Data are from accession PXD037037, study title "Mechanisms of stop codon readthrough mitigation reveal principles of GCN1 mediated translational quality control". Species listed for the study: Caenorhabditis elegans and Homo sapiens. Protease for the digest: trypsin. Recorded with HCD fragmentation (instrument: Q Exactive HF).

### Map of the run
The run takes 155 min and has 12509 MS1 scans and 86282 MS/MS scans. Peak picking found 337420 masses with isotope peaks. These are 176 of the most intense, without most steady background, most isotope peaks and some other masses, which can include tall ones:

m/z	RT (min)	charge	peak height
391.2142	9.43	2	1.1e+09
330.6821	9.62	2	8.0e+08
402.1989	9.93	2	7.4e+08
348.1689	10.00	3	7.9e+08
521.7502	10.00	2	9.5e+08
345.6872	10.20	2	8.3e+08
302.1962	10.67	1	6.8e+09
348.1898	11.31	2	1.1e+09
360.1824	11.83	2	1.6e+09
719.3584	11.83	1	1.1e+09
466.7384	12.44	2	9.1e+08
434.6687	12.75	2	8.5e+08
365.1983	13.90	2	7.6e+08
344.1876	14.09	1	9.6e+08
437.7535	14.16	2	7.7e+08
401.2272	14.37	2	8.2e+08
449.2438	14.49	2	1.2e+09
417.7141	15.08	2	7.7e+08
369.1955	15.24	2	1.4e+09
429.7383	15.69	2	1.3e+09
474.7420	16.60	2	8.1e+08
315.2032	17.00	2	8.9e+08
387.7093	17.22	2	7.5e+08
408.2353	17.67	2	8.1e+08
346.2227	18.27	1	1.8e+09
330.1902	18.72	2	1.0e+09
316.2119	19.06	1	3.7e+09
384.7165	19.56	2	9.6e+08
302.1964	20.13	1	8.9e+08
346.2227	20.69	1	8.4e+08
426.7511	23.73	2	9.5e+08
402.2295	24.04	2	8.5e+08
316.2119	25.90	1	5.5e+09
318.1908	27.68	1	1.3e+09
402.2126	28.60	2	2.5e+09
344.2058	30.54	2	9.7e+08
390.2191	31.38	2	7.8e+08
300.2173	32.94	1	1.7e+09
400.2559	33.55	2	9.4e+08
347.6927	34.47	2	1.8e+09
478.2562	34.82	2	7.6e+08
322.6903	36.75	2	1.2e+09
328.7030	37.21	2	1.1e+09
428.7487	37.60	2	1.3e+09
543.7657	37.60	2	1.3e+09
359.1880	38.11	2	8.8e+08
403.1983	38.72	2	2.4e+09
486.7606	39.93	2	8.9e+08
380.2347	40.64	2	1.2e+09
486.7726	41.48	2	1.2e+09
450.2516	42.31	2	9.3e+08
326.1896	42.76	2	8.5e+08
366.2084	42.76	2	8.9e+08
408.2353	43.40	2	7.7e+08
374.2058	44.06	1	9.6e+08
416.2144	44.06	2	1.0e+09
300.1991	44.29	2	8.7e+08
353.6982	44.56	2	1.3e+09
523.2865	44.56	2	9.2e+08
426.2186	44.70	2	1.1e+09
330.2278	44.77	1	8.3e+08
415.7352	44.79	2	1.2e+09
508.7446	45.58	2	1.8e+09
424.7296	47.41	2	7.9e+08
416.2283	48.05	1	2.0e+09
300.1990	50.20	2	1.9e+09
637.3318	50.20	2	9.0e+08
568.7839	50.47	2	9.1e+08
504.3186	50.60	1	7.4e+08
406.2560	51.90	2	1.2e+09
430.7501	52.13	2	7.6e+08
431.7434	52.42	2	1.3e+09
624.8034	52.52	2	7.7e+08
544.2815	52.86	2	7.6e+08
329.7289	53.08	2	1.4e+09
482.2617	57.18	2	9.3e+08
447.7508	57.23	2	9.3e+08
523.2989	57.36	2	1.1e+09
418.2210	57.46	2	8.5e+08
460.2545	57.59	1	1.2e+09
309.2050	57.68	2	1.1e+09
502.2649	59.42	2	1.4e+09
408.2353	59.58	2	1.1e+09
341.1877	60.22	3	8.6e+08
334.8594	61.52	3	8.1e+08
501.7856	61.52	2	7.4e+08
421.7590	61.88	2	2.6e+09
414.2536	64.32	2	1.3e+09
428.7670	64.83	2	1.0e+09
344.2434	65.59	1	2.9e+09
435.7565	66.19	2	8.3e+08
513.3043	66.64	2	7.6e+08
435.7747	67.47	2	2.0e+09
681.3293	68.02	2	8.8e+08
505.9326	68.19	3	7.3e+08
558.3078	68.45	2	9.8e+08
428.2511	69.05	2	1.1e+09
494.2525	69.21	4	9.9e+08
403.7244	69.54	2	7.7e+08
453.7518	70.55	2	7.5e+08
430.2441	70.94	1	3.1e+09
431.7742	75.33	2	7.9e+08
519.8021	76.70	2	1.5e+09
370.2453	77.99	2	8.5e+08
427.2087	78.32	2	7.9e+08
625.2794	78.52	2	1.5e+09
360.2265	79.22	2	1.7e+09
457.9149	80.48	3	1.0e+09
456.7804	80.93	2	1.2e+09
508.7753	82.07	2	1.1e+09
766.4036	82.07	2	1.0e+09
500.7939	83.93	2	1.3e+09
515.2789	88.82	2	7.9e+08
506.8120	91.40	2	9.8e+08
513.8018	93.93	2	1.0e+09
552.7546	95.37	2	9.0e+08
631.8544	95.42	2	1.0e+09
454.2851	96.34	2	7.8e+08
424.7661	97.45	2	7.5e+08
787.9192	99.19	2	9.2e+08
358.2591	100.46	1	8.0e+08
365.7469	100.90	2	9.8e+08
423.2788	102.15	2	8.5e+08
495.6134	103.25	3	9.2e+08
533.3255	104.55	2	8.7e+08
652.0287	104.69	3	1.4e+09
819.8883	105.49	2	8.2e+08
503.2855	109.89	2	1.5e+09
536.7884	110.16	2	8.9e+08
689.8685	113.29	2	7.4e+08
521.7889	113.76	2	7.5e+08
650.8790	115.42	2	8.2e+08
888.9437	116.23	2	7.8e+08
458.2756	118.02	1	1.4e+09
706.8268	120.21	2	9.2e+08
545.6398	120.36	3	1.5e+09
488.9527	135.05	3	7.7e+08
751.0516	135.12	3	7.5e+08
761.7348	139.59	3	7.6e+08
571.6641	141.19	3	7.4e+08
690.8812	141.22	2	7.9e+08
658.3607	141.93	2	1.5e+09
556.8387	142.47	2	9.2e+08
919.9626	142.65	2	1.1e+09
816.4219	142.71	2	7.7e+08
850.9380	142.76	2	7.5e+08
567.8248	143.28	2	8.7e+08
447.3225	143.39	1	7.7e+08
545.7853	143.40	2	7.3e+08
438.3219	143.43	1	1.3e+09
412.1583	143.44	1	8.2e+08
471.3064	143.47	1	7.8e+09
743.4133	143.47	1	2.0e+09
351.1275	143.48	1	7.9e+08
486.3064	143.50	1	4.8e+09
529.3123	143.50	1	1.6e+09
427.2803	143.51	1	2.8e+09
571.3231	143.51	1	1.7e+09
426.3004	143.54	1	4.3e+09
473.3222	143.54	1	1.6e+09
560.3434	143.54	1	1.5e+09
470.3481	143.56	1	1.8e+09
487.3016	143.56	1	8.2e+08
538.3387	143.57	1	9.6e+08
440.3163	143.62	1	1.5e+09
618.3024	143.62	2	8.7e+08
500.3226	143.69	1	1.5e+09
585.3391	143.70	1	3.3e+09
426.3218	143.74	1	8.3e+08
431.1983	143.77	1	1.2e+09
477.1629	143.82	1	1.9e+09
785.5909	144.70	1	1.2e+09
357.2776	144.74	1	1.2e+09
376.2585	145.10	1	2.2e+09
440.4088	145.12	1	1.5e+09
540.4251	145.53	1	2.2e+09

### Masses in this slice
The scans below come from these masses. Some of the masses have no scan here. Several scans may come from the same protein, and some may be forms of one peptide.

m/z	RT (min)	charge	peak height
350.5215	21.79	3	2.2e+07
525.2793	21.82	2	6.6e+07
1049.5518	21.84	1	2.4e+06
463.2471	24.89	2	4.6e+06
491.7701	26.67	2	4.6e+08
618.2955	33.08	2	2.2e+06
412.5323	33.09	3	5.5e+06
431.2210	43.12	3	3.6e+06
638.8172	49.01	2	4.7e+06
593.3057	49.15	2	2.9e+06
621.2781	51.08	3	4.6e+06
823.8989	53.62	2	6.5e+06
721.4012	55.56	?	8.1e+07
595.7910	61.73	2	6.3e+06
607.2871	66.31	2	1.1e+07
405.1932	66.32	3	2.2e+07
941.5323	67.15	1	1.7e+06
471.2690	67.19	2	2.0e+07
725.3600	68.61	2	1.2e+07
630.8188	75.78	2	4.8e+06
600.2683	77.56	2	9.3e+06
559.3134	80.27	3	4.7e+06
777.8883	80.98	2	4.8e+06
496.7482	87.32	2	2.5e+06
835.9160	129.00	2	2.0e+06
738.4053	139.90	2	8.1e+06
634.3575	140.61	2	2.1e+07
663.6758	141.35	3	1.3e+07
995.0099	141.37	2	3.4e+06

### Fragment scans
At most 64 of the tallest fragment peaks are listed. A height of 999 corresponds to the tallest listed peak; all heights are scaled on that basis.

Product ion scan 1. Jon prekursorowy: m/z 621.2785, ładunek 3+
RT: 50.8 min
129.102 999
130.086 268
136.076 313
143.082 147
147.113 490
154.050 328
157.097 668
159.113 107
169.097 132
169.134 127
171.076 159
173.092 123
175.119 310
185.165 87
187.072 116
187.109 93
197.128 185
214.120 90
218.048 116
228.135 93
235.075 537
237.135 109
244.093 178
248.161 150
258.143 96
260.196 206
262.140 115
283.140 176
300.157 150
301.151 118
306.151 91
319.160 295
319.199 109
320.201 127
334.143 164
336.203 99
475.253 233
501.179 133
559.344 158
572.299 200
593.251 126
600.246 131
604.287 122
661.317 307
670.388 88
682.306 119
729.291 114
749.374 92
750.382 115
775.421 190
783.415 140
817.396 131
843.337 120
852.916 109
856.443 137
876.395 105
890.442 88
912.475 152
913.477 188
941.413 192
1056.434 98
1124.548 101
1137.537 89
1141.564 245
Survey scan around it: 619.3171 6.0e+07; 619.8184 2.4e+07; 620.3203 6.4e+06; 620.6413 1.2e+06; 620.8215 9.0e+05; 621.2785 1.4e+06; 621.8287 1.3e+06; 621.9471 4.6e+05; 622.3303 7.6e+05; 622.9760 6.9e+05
First choice: M[Oxidation]SHEVENEDSEGELLK
Conf.: 99%
Other candidates: none in contention
Protein: Putative neutral sphingomyelinase (T27F6.6, O45870)
Fragment annotation: y1-H2O (129.10), y1-NH3 (130.09), y1 (147.11), b2-CH4SO (171.08), b2 (235.08), y2 (260.20), internal-GEL (300.16), b4 (501.18), y5 (559.34), b5 (600.25), y6-H2O (670.39), b6 (729.29), y7 (775.42), b7 (843.34), y8 (890.44)

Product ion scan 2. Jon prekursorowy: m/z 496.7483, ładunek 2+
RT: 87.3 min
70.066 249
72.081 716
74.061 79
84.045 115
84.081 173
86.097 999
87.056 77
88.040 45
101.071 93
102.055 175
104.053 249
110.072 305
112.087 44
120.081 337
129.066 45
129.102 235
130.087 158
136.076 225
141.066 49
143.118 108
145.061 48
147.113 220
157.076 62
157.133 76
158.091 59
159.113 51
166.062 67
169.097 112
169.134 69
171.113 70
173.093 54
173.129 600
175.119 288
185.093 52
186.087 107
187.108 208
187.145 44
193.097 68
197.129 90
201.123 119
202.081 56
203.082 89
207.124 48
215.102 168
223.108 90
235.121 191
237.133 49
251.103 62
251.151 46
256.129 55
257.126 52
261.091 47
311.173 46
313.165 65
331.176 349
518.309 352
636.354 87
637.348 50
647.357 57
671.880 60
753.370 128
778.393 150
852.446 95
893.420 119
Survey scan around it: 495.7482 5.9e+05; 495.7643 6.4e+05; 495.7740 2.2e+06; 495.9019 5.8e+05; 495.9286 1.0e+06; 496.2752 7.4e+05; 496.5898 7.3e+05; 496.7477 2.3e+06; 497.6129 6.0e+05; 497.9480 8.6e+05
First choice: VDMEPVFR
Conf.: 99%
Other candidates: none in contention
Protein: Putative neutral sphingomyelinase (T27F6.6, O45870)
Fragment annotation: imm P (70.07), imm V (72.08), imm E-H2O (84.05), imm D (88.04), imm E (102.06), imm M (104.05), imm R-NH3 (112.09), imm F (120.08), y1-NH3 (158.09), y1 (175.12), a2 (187.11), b2 (215.10), y4 (518.31), y5 (647.36), y6 (778.39), y7 (893.42)

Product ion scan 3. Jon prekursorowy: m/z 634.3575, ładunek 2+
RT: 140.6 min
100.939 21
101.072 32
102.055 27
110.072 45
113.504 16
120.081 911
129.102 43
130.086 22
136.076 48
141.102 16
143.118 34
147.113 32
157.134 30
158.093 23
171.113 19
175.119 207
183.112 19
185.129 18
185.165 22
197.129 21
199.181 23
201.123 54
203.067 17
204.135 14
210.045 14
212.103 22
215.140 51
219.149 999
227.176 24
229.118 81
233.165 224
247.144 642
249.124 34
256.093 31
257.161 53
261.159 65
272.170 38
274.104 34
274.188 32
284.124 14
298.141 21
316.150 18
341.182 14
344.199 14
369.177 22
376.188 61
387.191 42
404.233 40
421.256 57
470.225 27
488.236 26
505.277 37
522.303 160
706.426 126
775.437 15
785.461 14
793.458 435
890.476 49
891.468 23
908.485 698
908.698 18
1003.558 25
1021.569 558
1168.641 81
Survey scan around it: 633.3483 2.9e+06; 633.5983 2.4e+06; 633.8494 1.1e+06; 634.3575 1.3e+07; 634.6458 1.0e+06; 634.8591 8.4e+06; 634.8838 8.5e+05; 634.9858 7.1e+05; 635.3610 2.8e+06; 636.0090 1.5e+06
First choice: VFIDSAITFVR
Conf.: 99%
Other candidates: none in contention
Protein: Probable endochitinase (cht-1, Q11174)
Fragment annotation: imm F (120.08), internal-AI-CO (157.13), y1-NH3 (158.09), y1 (175.12), internal-AI (185.13), internal-IT-H2O (197.13), internal-ID-CO (201.12), internal-DS (203.07), internal-IT (215.14), a2 (219.15), internal-ID (229.12), internal-FI-CO (233.17), b2 (247.14), internal-TF (249.12), internal-DSA-H2O (256.09), y2-NH3 (257.16), internal-FI (261.16), internal-DSA (274.10), y2 (274.19), internal-IDS-H2O (298.14), internal-IDS (316.15), internal-FID (376.19), internal-IDSA (387.19), y3-NH3 (404.23), y3 (421.26), y4-NH3 (505.28), y4 (522.30), y6 (706.43), y7 (793.46), y8-H2O (890.48), y8 (908.49), y9-H2O (1003.56), y9 (1021.57), y10 (1168.64)

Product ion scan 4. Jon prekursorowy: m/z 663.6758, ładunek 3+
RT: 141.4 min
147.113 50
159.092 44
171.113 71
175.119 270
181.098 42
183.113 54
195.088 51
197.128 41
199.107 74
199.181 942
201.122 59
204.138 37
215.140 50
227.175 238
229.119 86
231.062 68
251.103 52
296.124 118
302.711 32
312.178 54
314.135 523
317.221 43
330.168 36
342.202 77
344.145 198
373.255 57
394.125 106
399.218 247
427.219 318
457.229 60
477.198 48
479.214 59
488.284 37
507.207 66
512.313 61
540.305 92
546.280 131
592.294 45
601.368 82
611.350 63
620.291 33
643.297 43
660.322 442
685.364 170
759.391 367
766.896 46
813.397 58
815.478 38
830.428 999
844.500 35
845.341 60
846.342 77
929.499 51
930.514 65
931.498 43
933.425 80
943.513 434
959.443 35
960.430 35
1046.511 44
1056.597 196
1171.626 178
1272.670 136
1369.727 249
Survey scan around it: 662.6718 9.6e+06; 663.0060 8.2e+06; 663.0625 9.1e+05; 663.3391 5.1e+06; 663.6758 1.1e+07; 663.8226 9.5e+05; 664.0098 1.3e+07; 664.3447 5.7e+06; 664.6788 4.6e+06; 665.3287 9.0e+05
First choice: LLDDYPTDLIAVNFSHR
Conf.: 99%
Other candidates: none in contention
Protein: Tetratricopeptide repeat protein 38 (CELE_Y54G11A.4, Q9XW02)
Fragment annotation: internal-AV (171.11), y1 (175.12), internal-PT-H2O (181.10), internal-PT (199.11), a2 (199.18), internal-LD-CO (201.12), b2 (227.18), internal-LD (229.12), internal-DD (231.06), internal-PTD-H2O (296.12), y2 (312.18), internal-PTD (314.14), internal-TDL (330.17), b3 (342.20), internal-LDD (344.15), internal-DDY (394.13), internal-PTDL (427.22), b4 (457.23), internal-DYPT (477.20), internal-LDDY (507.21), internal-PTDLI (540.31), y4 (546.28), a5 (592.29), b5 (620.29), y5-NH3 (643.30), y5 (660.32), y12²⁺ (685.36), y6 (759.39), y13²⁺ (766.90), y7-NH3 (813.40), y7 (830.43), b8 (933.43), y8 (943.51), b9 (1046.51), y9 (1056.60), y10 (1171.63), y11 (1272.67), y12 (1369.73)

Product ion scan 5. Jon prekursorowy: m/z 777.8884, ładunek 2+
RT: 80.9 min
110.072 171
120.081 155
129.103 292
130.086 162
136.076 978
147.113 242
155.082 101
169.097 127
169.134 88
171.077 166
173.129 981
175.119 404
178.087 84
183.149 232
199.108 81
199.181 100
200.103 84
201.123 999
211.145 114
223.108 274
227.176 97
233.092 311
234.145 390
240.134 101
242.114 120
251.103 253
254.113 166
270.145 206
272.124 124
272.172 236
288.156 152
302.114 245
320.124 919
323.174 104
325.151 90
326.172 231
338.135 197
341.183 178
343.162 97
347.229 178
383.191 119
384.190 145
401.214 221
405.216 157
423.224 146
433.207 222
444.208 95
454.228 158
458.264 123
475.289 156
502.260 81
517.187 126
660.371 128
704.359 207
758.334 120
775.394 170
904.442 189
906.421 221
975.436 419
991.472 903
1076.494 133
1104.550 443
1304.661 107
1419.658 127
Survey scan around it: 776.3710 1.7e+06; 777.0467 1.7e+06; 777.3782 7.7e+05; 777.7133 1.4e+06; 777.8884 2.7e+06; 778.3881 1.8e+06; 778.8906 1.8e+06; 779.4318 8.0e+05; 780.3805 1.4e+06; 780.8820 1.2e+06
First choice: YSSLLSEDNAQISK
Conf.: 99%
Other candidates: none in contention
Protein: a variant or close relative of Tetratricopeptide repeat protein 38 (CELE_Y54G11A.4, Q9XW02)
Fragment annotation: y1-H2O (129.10), y1-NH3 (130.09), imm Y (136.08), y1 (147.11), internal-SL-CO (173.13), internal-LL-CO (199.18), internal-AQ (200.10), internal-SL (201.12), a2 (223.11), internal-LL (227.18), b2-H2O (233.09), y2 (234.15), b2 (251.10), internal-SSL-H2O (270.15), internal-SSL (288.16), b3-H2O (320.12), b3 (338.14), y3 (347.23), b4-H2O (433.21), y8-NH3²⁺ (444.21), y4-NH3 (458.26), y4 (475.29), y6 (660.37), y7 (775.39), y8 (904.44), y9 (991.47), y10 (1104.55), y12 (1304.66)

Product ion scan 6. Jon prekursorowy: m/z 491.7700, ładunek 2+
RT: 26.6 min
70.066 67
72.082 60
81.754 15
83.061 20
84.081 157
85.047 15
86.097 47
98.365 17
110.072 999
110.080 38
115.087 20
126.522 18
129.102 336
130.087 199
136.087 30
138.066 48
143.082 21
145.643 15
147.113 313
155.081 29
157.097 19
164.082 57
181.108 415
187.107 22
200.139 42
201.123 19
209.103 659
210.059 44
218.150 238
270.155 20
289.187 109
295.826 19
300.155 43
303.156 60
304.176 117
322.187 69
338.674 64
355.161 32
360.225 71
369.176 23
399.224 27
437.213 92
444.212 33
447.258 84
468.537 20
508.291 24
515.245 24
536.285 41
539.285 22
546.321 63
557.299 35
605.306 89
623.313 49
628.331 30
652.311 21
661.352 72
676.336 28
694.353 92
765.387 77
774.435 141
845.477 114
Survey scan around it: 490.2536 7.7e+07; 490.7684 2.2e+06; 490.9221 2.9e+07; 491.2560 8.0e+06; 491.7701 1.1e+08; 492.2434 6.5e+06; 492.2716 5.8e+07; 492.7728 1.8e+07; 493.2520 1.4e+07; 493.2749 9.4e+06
First choice: HAIDVSAAAK
Conf.: 99%
Other candidates: none in contention
Protein: Large ribosomal subunit protein eL28 (rpl-28, Q21930)
Fragment annotation: imm V (72.08), imm K-NH3 (84.08), imm L/I (86.10), imm H (110.07), internal-AA-CO (115.09), y1-H2O (129.10), y1-NH3 (130.09), internal-AA (143.08), y1 (147.11), a2 (181.11), internal-VS (187.11), y2-H2O (200.14), y2-NH3 (201.12), b2 (209.10), y2 (218.15), y3 (289.19), internal-AID (300.16), b6-H2O²⁺ (303.16), b3-H2O (304.18), b3 (322.19), b7-H2O²⁺ (338.67), y4 (360.23), internal-AIDV (399.22), b4 (437.21), y5 (447.26), a5 (508.29), b5 (536.29), y6 (546.32), b6-H2O (605.31), b6 (623.31), y7 (661.35), b7-H2O (676.34), b7 (694.35), b8 (765.39), y8 (774.44), y9 (845.48)

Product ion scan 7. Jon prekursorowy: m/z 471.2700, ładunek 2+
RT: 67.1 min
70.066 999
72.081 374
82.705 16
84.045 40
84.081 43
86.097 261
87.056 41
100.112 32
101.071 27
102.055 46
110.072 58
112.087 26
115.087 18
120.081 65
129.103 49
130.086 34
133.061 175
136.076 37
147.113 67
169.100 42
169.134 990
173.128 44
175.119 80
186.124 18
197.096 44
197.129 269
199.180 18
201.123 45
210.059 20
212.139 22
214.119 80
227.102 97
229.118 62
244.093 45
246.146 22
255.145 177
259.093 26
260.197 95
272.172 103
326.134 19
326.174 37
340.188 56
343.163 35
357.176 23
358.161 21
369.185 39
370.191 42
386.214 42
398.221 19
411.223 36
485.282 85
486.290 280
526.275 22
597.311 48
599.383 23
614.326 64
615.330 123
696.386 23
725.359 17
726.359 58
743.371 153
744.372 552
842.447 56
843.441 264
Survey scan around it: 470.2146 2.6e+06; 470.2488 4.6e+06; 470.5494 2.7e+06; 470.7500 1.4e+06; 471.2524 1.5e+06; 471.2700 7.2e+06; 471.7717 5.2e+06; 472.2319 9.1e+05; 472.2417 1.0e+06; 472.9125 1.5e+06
First choice: VNEIPEIK
Conf.: 99%
Other candidates: none in contention
Protein: glutathione transferase (gst-24, Q93694)
Fragment annotation: imm P (70.07), imm V (72.08), imm E-H2O (84.05), imm K-NH3 (84.08), imm L/I (86.10), imm N (87.06), imm E (102.06), y1-H2O (129.10), y1-NH3 (130.09), y1 (147.11), a2 (186.12), b2-NH3 (197.10), b2 (214.12), y2 (260.20), b3-NH3 (326.13), internal-EIP (340.19), b3 (343.16), internal-NEI (357.18), y4 (486.29), y5 (599.38), y7 (842.45)

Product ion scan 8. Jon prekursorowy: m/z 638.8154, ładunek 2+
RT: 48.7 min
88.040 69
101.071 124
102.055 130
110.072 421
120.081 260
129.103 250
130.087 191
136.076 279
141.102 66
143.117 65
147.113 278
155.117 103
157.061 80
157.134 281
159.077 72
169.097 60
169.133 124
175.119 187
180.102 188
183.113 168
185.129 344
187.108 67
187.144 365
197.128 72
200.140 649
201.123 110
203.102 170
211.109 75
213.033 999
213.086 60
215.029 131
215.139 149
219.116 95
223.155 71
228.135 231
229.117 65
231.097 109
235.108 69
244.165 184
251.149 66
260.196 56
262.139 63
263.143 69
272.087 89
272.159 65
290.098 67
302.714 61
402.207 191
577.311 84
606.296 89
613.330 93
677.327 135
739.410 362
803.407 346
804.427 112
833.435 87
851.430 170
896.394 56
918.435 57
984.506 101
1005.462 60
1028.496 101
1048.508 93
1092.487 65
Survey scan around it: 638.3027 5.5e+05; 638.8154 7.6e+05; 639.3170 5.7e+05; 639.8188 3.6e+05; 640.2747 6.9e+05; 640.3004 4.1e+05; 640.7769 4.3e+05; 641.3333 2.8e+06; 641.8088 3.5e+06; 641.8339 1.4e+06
First choice: LASSDPEAIM[Oxidation]AR
Conf.: 99%
Other candidates: none in contention
Protein: Tetratricopeptide repeat protein 38 (CELE_Y54G11A.4, Q9XW02)
Fragment annotation: imm D (88.04), imm E (102.06), a2 (157.13), y1 (175.12), b2 (185.13), a3 (244.17), b3 (272.16), y7²⁺ (402.21), y5 (577.31), y7-CH4SO (739.41), y7 (803.41), y8 (918.44), y9 (1005.46), y10-CH4SO (1028.50), y10 (1092.49)

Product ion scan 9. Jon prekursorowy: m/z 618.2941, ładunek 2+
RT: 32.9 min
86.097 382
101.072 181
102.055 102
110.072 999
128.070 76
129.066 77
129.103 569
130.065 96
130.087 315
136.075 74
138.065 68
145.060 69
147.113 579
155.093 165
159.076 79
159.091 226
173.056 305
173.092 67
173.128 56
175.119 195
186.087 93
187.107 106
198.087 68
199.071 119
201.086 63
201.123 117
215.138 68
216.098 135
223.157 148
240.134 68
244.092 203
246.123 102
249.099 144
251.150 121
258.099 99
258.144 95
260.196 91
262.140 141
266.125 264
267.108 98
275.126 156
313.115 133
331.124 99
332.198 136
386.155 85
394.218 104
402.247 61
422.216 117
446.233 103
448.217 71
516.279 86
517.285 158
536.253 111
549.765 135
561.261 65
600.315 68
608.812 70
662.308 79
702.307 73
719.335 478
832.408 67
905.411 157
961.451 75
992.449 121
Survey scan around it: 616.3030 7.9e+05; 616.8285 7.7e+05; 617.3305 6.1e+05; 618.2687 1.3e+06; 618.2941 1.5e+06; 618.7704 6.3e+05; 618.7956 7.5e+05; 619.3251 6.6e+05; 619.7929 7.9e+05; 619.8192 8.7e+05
First choice: HHEAAIEWDK
Conf.: 99%
Other candidates: none in contention
Protein: Tetratricopeptide repeat protein 38 (CELE_Y54G11A.4, Q9XW02)
Fragment annotation: imm L/I (86.10), imm E (102.06), imm H (110.07), y1-H2O (129.10), y1-NH3 (130.09), y1 (147.11), imm W (159.09), y2 (262.14), b2 (275.13), b3-H2O (386.16), y3 (448.22), y9²⁺ (549.77), y7 (832.41), y8 (961.45)

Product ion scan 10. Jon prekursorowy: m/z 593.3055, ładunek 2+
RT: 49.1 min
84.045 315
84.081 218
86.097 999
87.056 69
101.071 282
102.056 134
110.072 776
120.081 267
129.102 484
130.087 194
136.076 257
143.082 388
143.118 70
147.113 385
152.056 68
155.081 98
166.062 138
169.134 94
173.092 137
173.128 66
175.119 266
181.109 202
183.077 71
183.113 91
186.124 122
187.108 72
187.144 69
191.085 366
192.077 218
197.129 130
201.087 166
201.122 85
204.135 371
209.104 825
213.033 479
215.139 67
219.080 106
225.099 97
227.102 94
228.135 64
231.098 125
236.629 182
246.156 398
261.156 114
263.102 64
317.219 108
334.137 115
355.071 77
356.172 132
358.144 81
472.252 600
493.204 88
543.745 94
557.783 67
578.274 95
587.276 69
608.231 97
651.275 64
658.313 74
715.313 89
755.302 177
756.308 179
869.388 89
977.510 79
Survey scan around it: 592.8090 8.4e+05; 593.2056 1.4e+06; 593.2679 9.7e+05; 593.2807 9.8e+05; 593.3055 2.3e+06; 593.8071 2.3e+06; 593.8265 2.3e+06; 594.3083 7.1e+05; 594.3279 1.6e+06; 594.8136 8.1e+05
First choice: AHFNN[Deamidated]GNLIGK
Conf.: 65%
Other candidates: AHFNNGN[Deamidated]LIGK - 15%; AHFN[Deamidated]NGNLIGK - 10%
The peaks do not settle the modification site.
Protein: Tetratricopeptide repeat protein 38 (CELE_Y54G11A.4, Q9XW02)
Fragment annotation (top candidate): imm K-NH3 (84.08), imm L/I (86.10), imm N (87.06), imm H (110.07), imm F (120.08), y1-H2O (129.10), y1-NH3 (130.09), y1 (147.11), a2 (181.11), y2-H2O (186.12), y2-NH3 (187.11), y2 (204.14), b2 (209.10), y3 (317.22), b3 (356.17), y10²⁺ (557.78), b7 (756.31), b8 (869.39), y9 (977.51)

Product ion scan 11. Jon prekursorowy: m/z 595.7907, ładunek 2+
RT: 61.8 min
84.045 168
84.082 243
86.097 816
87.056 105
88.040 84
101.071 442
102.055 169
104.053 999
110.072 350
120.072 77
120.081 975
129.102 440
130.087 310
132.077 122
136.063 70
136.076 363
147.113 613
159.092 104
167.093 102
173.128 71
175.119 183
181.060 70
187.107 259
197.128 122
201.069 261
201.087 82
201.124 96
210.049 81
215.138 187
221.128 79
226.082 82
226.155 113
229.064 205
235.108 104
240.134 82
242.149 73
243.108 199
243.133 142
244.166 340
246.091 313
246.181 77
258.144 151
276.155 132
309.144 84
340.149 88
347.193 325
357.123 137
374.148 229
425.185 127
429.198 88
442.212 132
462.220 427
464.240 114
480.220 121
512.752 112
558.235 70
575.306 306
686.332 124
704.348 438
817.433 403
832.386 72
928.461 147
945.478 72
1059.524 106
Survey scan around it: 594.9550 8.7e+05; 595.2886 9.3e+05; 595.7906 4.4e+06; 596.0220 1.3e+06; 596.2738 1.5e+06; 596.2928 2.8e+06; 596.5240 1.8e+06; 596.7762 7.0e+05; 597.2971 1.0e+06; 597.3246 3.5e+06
First choice: MNQLEIDAEK
Conf.: 99%
Other candidates: none in contention
Protein: Tetratricopeptide repeat protein 38 (CELE_Y54G11A.4, Q9XW02)
Fragment annotation: imm E-H2O (84.05), imm K-NH3 (84.08), imm L/I (86.10), imm N (87.06), imm D (88.04), imm Q (101.07), imm E (102.06), imm M (104.05), y1-H2O (129.10), y1-NH3 (130.09), y1 (147.11), internal-AE (201.09), internal-LE-CO (215.14), b2-NH3 (229.06), internal-QL (242.15), internal-NQ (243.11), internal-LE (243.13), b2 (246.09), y2-H2O (258.14), y2 (276.16), y3 (347.19), b3-NH3 (357.12), b3 (374.15), internal-EIDA (429.20), y4 (462.22), y8-H2O²⁺ (464.24), y5 (575.31), y6-H2O (686.33), y6 (704.35), y7 (817.43), y8-NH3 (928.46), y8 (945.48), y9 (1059.52)

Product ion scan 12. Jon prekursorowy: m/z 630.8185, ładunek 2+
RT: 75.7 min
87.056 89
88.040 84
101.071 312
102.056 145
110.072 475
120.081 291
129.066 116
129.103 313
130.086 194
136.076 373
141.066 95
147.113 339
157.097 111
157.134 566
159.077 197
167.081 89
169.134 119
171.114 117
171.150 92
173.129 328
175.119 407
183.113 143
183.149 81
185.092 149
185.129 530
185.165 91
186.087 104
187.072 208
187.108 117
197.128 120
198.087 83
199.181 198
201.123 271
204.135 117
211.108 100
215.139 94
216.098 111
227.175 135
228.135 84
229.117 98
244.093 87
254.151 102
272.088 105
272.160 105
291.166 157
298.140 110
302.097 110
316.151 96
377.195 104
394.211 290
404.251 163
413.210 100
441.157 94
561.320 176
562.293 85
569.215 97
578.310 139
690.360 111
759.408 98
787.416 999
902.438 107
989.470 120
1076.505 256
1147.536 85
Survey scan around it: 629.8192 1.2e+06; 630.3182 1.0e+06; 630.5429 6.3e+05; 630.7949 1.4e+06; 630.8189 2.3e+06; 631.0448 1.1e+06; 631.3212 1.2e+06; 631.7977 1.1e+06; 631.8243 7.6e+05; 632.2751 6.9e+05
Relative to scan 8, the neutral mass is about 15.99 Da lighter. The peaks in common include that scan's b2, b3 and y1. Shifted by that mass, divided by the ion's charge: scan 8's y5 to 561.32, y7 to 787.42, y7²⁺ to 394.21, y8 to 902.44, y9 to 989.47.
First choice: LASSDPEAIMAR
Conf.: 99%
Other candidates: none in contention
Protein: Tetratricopeptide repeat protein 38 (CELE_Y54G11A.4, Q9XW02)
Fragment annotation: imm D (88.04), imm E (102.06), a2 (157.13), y1 (175.12), b2 (185.13), b3-H2O (254.15), b3 (272.16), internal-PEA (298.14), y3 (377.20), y7²⁺ (394.21), y5 (561.32), y6 (690.36), y7 (787.42), y8 (902.44), y9 (989.47), y10 (1076.51), y11 (1147.54)

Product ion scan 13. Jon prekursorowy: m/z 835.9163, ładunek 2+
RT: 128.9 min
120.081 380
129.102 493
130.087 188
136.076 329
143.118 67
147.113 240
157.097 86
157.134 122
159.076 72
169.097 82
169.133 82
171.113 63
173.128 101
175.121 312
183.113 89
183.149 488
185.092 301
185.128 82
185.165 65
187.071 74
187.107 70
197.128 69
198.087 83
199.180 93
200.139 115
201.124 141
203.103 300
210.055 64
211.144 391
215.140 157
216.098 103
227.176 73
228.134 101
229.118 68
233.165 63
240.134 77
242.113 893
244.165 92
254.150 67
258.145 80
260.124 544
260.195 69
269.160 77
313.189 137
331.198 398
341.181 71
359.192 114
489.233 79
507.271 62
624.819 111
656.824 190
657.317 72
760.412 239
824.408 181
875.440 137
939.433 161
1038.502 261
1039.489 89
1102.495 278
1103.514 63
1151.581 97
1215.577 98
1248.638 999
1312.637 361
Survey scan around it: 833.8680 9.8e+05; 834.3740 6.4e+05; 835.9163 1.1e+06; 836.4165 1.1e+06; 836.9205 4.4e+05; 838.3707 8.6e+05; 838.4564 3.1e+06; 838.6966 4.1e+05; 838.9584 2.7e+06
First choice: TTGVPLYDGM[Oxidation]LNFAR
Conf.: 99%
Other candidates: none in contention
Protein: Tetratricopeptide repeat protein 38 (CELE_Y54G11A.4, Q9XW02)
Fragment annotation: imm F (120.08), imm Y (136.08), y1 (175.12), b2-H2O (185.09), b2 (203.10), internal-TGV-H2O (240.13), b3-H2O (242.11), internal-GVP (254.15), internal-TGV (258.15), b3 (260.12), a4 (331.20), b4-H2O (341.18), b4 (359.19), internal-PLYD (489.23), y4 (507.27), y11-CH4SO²⁺ (624.82), y11²⁺ (656.82), y7-CH4SO (760.41), y7 (824.41), y8-CH4SO (875.44), y8 (939.43), y9-CH4SO (1038.50), y9 (1102.50), y10-CH4SO (1151.58), y10 (1215.58), y11-CH4SO (1248.64), y11 (1312.64)

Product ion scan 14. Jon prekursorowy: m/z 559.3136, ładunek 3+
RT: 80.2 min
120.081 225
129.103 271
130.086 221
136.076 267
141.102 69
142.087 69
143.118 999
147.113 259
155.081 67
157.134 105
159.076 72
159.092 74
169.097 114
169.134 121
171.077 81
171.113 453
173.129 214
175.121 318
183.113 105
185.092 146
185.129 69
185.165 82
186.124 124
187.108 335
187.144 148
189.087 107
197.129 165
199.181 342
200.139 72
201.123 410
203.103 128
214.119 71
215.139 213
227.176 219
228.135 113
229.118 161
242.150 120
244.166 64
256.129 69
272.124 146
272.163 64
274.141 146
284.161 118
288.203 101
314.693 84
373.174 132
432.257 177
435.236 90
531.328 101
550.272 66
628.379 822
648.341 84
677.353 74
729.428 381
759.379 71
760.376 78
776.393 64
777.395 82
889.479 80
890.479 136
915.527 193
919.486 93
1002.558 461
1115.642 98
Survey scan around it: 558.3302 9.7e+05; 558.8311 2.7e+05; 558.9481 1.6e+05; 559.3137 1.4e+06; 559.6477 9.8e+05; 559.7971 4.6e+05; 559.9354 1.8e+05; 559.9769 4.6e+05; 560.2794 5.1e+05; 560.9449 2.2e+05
First choice: AVTTSTLSK[Carboxymethyl]TPVASVR
Conf.: 75%
Other candidates: none in contention
Protein: Large ribosomal subunit protein eL28 (rpl-28, Q21930), if the peptide is right
Fragment annotation: a2 (143.12), b2 (171.11), y1 (175.12), a3 (244.17), b3 (272.16), y6²⁺ (314.69), y4 (432.26), y5 (531.33), y6 (628.38), y7 (729.43), y8 (915.53), y9 (1002.56), y10 (1115.64)

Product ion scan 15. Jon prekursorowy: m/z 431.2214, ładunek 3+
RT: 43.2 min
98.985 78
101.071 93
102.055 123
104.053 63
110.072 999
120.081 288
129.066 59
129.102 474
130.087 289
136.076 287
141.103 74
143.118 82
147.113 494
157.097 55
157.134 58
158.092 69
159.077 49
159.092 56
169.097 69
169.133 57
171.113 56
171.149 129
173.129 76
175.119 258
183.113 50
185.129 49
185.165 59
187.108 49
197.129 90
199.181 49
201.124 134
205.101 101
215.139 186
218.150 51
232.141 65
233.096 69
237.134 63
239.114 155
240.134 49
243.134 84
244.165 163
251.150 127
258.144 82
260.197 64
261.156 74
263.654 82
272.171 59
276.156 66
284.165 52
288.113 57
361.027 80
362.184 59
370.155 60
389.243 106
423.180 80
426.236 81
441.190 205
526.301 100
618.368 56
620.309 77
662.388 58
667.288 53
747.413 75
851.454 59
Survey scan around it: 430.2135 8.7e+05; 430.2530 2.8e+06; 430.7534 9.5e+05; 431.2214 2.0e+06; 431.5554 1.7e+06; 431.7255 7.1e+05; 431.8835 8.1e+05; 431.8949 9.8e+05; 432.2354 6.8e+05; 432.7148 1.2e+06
First choice: HTMAPEVHLEK
Conf.: 99%
Other candidates: none in contention
Protein: Protein kinase domain-containing protein (CELE_F28C10.3, Q19858)
Fragment annotation: imm E (102.06), imm M (104.05), imm H (110.07), y1-H2O (129.10), y1-NH3 (130.09), y1 (147.11), b2 (239.11), y2-H2O (258.14), y4²⁺ (263.65), y2 (276.16), b3 (370.16), y3 (389.24), b4-H2O (423.18), y7²⁺ (426.24), b4 (441.19), y4 (526.30), b6 (667.29)

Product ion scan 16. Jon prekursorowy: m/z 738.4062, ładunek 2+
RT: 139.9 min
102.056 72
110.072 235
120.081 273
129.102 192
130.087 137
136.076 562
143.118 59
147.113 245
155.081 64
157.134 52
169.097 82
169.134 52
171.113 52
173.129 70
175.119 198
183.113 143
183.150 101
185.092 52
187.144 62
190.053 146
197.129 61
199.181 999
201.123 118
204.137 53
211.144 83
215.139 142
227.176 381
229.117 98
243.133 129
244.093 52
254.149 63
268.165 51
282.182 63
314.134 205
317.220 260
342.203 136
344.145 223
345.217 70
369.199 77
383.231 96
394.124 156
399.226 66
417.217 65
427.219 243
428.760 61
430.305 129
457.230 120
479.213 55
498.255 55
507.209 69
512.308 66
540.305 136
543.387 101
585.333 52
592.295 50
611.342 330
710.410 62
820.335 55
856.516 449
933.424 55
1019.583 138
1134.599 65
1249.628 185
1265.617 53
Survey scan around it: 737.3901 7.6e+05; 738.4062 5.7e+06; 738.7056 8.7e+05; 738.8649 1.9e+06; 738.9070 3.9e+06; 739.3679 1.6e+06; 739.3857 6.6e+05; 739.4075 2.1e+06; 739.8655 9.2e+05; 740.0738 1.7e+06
First choice: LLDDYPTDLIAVK
Conf.: 99%
Other candidates: none in contention
Protein: a variant or close relative of Tetratricopeptide repeat protein 38 (CELE_Y54G11A.4, Q9XW02)
Fragment annotation: y1-H2O (129.10), y1-NH3 (130.09), imm Y (136.08), internal-AV-CO (143.12), y1 (147.11), internal-AV (171.11), a2 (199.18), internal-LD-CO (201.12), b2 (227.18), internal-LD (229.12), internal-PTD (314.13), y3 (317.22), b3 (342.20), internal-LDD (344.15), internal-DDY (394.12), internal-PTDL (427.22), y8²⁺ (428.76), y4 (430.31), b4 (457.23), internal-LDDY (507.21), internal-PTDLI (540.31), y5 (543.39), internal-PTDLIA (611.34), y8 (856.52), b8 (933.42), y9 (1019.58), y10 (1134.60), y11 (1249.63)

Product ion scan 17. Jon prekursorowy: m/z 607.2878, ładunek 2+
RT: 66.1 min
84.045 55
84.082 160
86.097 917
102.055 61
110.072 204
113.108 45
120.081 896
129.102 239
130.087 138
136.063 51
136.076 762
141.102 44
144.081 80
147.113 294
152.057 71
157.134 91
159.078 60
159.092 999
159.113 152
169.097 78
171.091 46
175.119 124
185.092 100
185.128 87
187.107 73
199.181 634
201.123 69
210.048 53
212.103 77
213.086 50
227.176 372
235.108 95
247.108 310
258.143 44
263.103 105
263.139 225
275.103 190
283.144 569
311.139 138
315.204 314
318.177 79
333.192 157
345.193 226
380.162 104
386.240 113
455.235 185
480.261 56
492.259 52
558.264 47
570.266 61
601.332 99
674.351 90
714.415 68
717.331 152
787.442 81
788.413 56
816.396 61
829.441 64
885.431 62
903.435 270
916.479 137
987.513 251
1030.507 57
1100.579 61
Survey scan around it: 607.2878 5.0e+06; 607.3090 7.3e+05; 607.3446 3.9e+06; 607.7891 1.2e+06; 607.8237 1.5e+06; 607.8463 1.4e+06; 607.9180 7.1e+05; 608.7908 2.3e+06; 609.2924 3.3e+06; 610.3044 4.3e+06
First choice: FYSVFDHGNK
Conf.: 99%
Other candidates: none in contention
Protein: Aspartic protease 3 (asp-3, P55956)
Fragment annotation: imm K-NH3 (84.08), imm H (110.07), imm F (120.08), y1-H2O (129.10), y1-NH3 (130.09), imm Y (136.08), y1 (147.11), a2 (283.14), b2 (311.14), y3 (318.18), b3-H2O (380.16), y4 (455.24), y5 (570.27), y6 (717.33), y7 (816.40), y8 (903.44)
Apparently also in the isolation window: ILASDLSQAPAK, charge 2, m/z 607.34; its peaks: b2 (227.18), y3 (315.20), y4 (386.24), y6 (601.33), y7 (714.42), y8 (829.44), y9 (916.48), y10 (987.51)

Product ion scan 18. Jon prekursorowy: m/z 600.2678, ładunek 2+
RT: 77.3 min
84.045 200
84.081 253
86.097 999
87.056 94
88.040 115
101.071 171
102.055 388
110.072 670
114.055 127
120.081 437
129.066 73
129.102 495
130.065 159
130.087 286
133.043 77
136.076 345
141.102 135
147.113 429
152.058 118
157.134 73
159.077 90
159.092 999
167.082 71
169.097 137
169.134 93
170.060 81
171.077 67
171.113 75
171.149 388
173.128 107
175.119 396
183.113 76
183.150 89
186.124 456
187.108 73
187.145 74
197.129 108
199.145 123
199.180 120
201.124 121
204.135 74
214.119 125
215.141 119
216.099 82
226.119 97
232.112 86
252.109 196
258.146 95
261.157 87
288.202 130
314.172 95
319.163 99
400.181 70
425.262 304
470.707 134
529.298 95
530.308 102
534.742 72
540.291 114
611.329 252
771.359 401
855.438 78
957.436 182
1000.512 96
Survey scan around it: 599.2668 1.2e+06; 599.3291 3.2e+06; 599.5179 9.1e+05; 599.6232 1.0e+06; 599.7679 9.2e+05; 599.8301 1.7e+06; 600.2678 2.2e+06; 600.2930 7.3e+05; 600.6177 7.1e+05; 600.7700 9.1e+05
First choice: [Acetyl]-AEWC[Carbamidomethyl]ADHLR
Conf.: 99%
Other candidates: none in contention
Protein: Tetratricopeptide repeat protein 38 (CELE_Y54G11A.4, Q9XW02)
Fragment annotation: imm E-H2O (84.05), imm L/I (86.10), imm D (88.04), imm E (102.06), imm H (110.07), b1 (114.06), imm C(cam) (133.04), imm W (159.09), y1 (175.12), y2 (288.20), y3 (425.26), y7-NH3²⁺ (470.71), y8-H2O²⁺ (534.74), y4 (540.29), y5 (611.33), y6 (771.36), y7 (957.44)

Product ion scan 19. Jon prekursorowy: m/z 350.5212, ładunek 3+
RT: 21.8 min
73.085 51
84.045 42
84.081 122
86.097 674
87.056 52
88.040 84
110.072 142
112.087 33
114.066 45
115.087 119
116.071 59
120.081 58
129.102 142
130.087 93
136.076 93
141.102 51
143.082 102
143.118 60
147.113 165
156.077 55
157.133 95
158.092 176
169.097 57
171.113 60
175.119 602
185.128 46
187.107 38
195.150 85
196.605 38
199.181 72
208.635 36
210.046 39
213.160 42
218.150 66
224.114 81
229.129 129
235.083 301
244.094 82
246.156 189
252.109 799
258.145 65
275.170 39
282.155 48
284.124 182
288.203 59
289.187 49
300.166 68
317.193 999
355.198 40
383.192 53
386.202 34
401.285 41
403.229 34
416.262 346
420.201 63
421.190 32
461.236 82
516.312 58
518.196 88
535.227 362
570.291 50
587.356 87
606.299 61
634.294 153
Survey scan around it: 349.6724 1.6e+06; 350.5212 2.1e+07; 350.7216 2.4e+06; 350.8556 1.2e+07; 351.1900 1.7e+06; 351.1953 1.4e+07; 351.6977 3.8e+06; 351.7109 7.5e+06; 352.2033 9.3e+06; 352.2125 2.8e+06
First choice: NHPADVVAAR
Conf.: 99%
Other candidates: none in contention
Protein: Probable endochitinase (cht-1, Q11174)
Fragment annotation: a1 (87.06), imm D (88.04), imm H (110.07), imm R-NH3 (112.09), internal-AA-CO (115.09), internal-PA-CO (141.10), internal-AA (143.08), internal-VA-CO (143.12), y1-NH3 (158.09), internal-PA (169.10), internal-VA (171.11), y1 (175.12), y4²⁺ (208.64), a2 (224.11), y2-NH3 (229.13), b2-NH3 (235.08), y2 (246.16), b2 (252.11), internal-PAD (284.12), y3-NH3 (300.17), y3 (317.19), internal-PADV (383.19), y4 (416.26), b4 (420.20), b5-NH3 (518.20), b5 (535.23), a6 (606.30), b6 (634.29)

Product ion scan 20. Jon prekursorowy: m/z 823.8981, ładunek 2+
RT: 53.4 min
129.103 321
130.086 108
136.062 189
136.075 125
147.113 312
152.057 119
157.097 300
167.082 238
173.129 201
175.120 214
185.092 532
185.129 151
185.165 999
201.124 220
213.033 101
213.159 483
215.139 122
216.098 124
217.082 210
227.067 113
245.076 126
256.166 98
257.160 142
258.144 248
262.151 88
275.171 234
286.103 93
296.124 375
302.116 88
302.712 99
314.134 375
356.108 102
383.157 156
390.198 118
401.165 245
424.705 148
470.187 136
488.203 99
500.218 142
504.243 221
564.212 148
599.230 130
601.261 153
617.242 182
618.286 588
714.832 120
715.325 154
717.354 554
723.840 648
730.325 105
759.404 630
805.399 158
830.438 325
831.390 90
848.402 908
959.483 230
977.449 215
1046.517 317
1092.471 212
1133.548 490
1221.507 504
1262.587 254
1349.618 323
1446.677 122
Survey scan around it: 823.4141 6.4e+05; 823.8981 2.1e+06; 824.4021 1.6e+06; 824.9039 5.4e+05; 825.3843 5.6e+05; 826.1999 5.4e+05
First choice: ISPSESSEIVNNDQK
Conf.: 99%
Other candidates: none in contention
Protein: Heat shock protein hsp-16.2 (hsp-16.2, P06582)
Fragment annotation: y1-H2O (129.10), y1-NH3 (130.09), y1 (147.11), a2 (173.13), b2 (201.12), y2-H2O (257.16), y2-NH3 (258.14), y2 (275.17), internal-PSE-H2O (296.12), internal-PSE (314.13), y3 (390.20), internal-SPSE (401.17), internal-PSESS (488.20), y4 (504.24), y5-NH3 (601.26), internal-PSESSE (617.24), y5 (618.29), y13-H2O²⁺ (714.83), y13-NH3²⁺ (715.33), y6 (717.35), y13²⁺ (723.84), y7 (830.44), y8 (959.48), y9 (1046.52), y10 (1133.55), y11 (1262.59), y12 (1349.62), y13 (1446.68)

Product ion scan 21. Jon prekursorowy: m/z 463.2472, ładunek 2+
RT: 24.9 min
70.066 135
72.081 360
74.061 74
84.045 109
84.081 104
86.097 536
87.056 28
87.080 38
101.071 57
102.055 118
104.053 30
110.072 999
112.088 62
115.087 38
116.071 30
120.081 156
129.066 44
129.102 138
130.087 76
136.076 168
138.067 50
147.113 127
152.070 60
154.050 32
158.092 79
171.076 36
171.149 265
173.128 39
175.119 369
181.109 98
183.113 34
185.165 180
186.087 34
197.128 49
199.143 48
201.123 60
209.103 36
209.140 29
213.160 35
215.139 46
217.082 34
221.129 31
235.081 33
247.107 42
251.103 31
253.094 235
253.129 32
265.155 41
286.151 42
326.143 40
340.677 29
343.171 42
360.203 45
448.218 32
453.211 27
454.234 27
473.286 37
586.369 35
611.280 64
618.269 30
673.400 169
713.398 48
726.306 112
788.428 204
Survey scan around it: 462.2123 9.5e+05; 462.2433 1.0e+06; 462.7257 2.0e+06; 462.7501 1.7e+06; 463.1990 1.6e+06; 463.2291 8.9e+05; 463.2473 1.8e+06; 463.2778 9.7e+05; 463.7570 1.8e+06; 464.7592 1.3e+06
First choice: HDSLLGQR
Conf.: 99%
Other candidates: none in contention
Protein: a variant or close relative of Tetratricopeptide repeat protein 38 (CELE_Y54G11A.4, Q9XW02)
Fragment annotation: imm Q-NH3 (84.05), imm L/I (86.10), imm Q (101.07), imm H (110.07), imm R-NH3 (112.09), y1-NH3 (158.09), internal-SL-CO (173.13), y1 (175.12), internal-SL-H2O (183.11), internal-GQ (186.09), internal-SL (201.12), b2-H2O (235.08), b2 (253.09), y2-NH3 (286.15), y3-NH3 (343.17), y3 (360.20), b4 (453.21), y4 (473.29), y5 (586.37), y6 (673.40), y7 (788.43)

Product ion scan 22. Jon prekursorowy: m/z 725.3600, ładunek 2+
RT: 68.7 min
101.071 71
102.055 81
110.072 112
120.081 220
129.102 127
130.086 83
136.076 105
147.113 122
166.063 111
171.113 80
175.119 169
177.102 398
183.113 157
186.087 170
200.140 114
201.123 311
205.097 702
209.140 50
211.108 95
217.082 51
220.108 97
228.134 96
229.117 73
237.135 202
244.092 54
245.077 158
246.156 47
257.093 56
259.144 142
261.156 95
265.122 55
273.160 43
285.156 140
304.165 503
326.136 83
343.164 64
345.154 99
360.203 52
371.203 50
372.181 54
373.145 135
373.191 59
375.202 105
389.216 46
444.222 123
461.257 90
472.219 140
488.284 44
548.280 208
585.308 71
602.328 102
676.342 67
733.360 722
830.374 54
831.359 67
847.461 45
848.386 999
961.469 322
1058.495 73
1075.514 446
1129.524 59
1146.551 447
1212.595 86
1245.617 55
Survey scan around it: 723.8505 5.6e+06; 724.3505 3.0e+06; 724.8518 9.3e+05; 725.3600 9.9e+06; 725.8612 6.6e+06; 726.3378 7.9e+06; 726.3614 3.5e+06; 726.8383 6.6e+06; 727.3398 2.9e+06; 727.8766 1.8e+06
First choice: GFVANIDGQSTNAR
Conf.: 99%
Other candidates: none in contention
Protein: Secreted protein (CELE_Y37D8A.19, Q9XWU9)
Fragment annotation: imm Q (101.07), imm F (120.08), internal-VA (171.11), y1 (175.12), a2 (177.10), internal-AN (186.09), internal-NI-CO (200.14), internal-ID-CO (201.12), b2 (205.10), internal-NI (228.13), internal-ID (229.12), y2 (246.16), internal-VAN (285.16), b3 (304.17), internal-NID (343.16), y3 (360.20), b4 (375.20), y4-NH3 (444.22), b5-NH3 (472.22), y5 (548.28), b6-NH3 (585.31), b6 (602.33), y6 (676.34), y7 (733.36), y8-H2O (830.37), y8-NH3 (831.36), y8 (848.39), y9 (961.47), y10-NH3 (1058.50), y10 (1075.51), y11-NH3 (1129.52), y11 (1146.55), y12 (1245.62)

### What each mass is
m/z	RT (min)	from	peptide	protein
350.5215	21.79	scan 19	NHPADVVAAR	cht-1
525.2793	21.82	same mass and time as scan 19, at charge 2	NHPADVVAAR	cht-1
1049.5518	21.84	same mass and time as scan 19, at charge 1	NHPADVVAAR	cht-1
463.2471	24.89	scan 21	HDSLLGQR	a variant or close relative of Tetratricopeptide repeat protein 38 (Q9XW02)
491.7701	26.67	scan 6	HAIDVSAAAK	rpl-28
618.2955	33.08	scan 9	HHEAAIEWDK	Tetratricopeptide repeat protein 38 (Q9XW02)
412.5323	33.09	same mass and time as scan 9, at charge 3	HHEAAIEWDK	Tetratricopeptide repeat protein 38 (Q9XW02)
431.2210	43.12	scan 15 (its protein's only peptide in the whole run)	HTMAPEVHLEK	Protein kinase domain-containing protein (Q19858) (rests on one peptide)
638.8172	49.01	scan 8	LASSDPEAIM[Oxidation]AR	Tetratricopeptide repeat protein 38 (Q9XW02)
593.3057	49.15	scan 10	AHFNN[Deamidated]GNLIGK (site uncertain)	Tetratricopeptide repeat protein 38 (Q9XW02)
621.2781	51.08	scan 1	M[Oxidation]SHEVENEDSEGELLK	T27F6.6
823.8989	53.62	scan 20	ISPSESSEIVNNDQK	hsp-16.2
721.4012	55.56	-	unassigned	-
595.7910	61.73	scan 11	MNQLEIDAEK	Tetratricopeptide repeat protein 38 (Q9XW02)
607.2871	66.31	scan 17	FYSVFDHGNK	asp-3
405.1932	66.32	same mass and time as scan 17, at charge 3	FYSVFDHGNK	asp-3
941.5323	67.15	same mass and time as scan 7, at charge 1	VNEIPEIK	gst-24
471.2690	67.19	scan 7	VNEIPEIK	gst-24
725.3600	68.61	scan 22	GFVANIDGQSTNAR	Secreted protein (Q9XWU9)
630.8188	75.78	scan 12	LASSDPEAIMAR	Tetratricopeptide repeat protein 38 (Q9XW02)
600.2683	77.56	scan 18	[Acetyl]-AEWC[Carbamidomethyl]ADHLR	Tetratricopeptide repeat protein 38 (Q9XW02)
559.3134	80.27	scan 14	AVTTSTLSK[Carboxymethyl]TPVASVR (uncertain)	rpl-28, if the peptide is right
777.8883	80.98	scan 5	YSSLLSEDNAQISK	a variant or close relative of Tetratricopeptide repeat protein 38 (Q9XW02)
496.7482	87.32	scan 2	VDMEPVFR	T27F6.6
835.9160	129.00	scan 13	TTGVPLYDGM[Oxidation]LNFAR	Tetratricopeptide repeat protein 38 (Q9XW02)
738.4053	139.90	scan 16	LLDDYPTDLIAVK	a variant or close relative of Tetratricopeptide repeat protein 38 (Q9XW02)
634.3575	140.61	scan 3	VFIDSAITFVR	cht-1
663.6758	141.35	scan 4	LLDDYPTDLIAVNFSHR	Tetratricopeptide repeat protein 38 (Q9XW02)
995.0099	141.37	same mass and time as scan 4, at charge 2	LLDDYPTDLIAVNFSHR	Tetratricopeptide repeat protein 38 (Q9XW02)

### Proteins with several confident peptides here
- Scans 1 and 2: 2 peptides of Putative neutral sphingomyelinase (T27F6.6, O45870). These scans cover residues 15-22 and 238-253 of its 434 residues.
- Scans 3 and 19: 2 peptides of Probable endochitinase (cht-1, Q11174). These scans cover residues 27-36 and 157-167 of its 617 residues.
- Scans 4, 5, 8, 9, 10, 11, 12, 13, 16, 18 and 21: 10 peptides of Tetratricopeptide repeat protein 38 (CELE_Y54G11A.4, Q9XW02) or of its close relatives.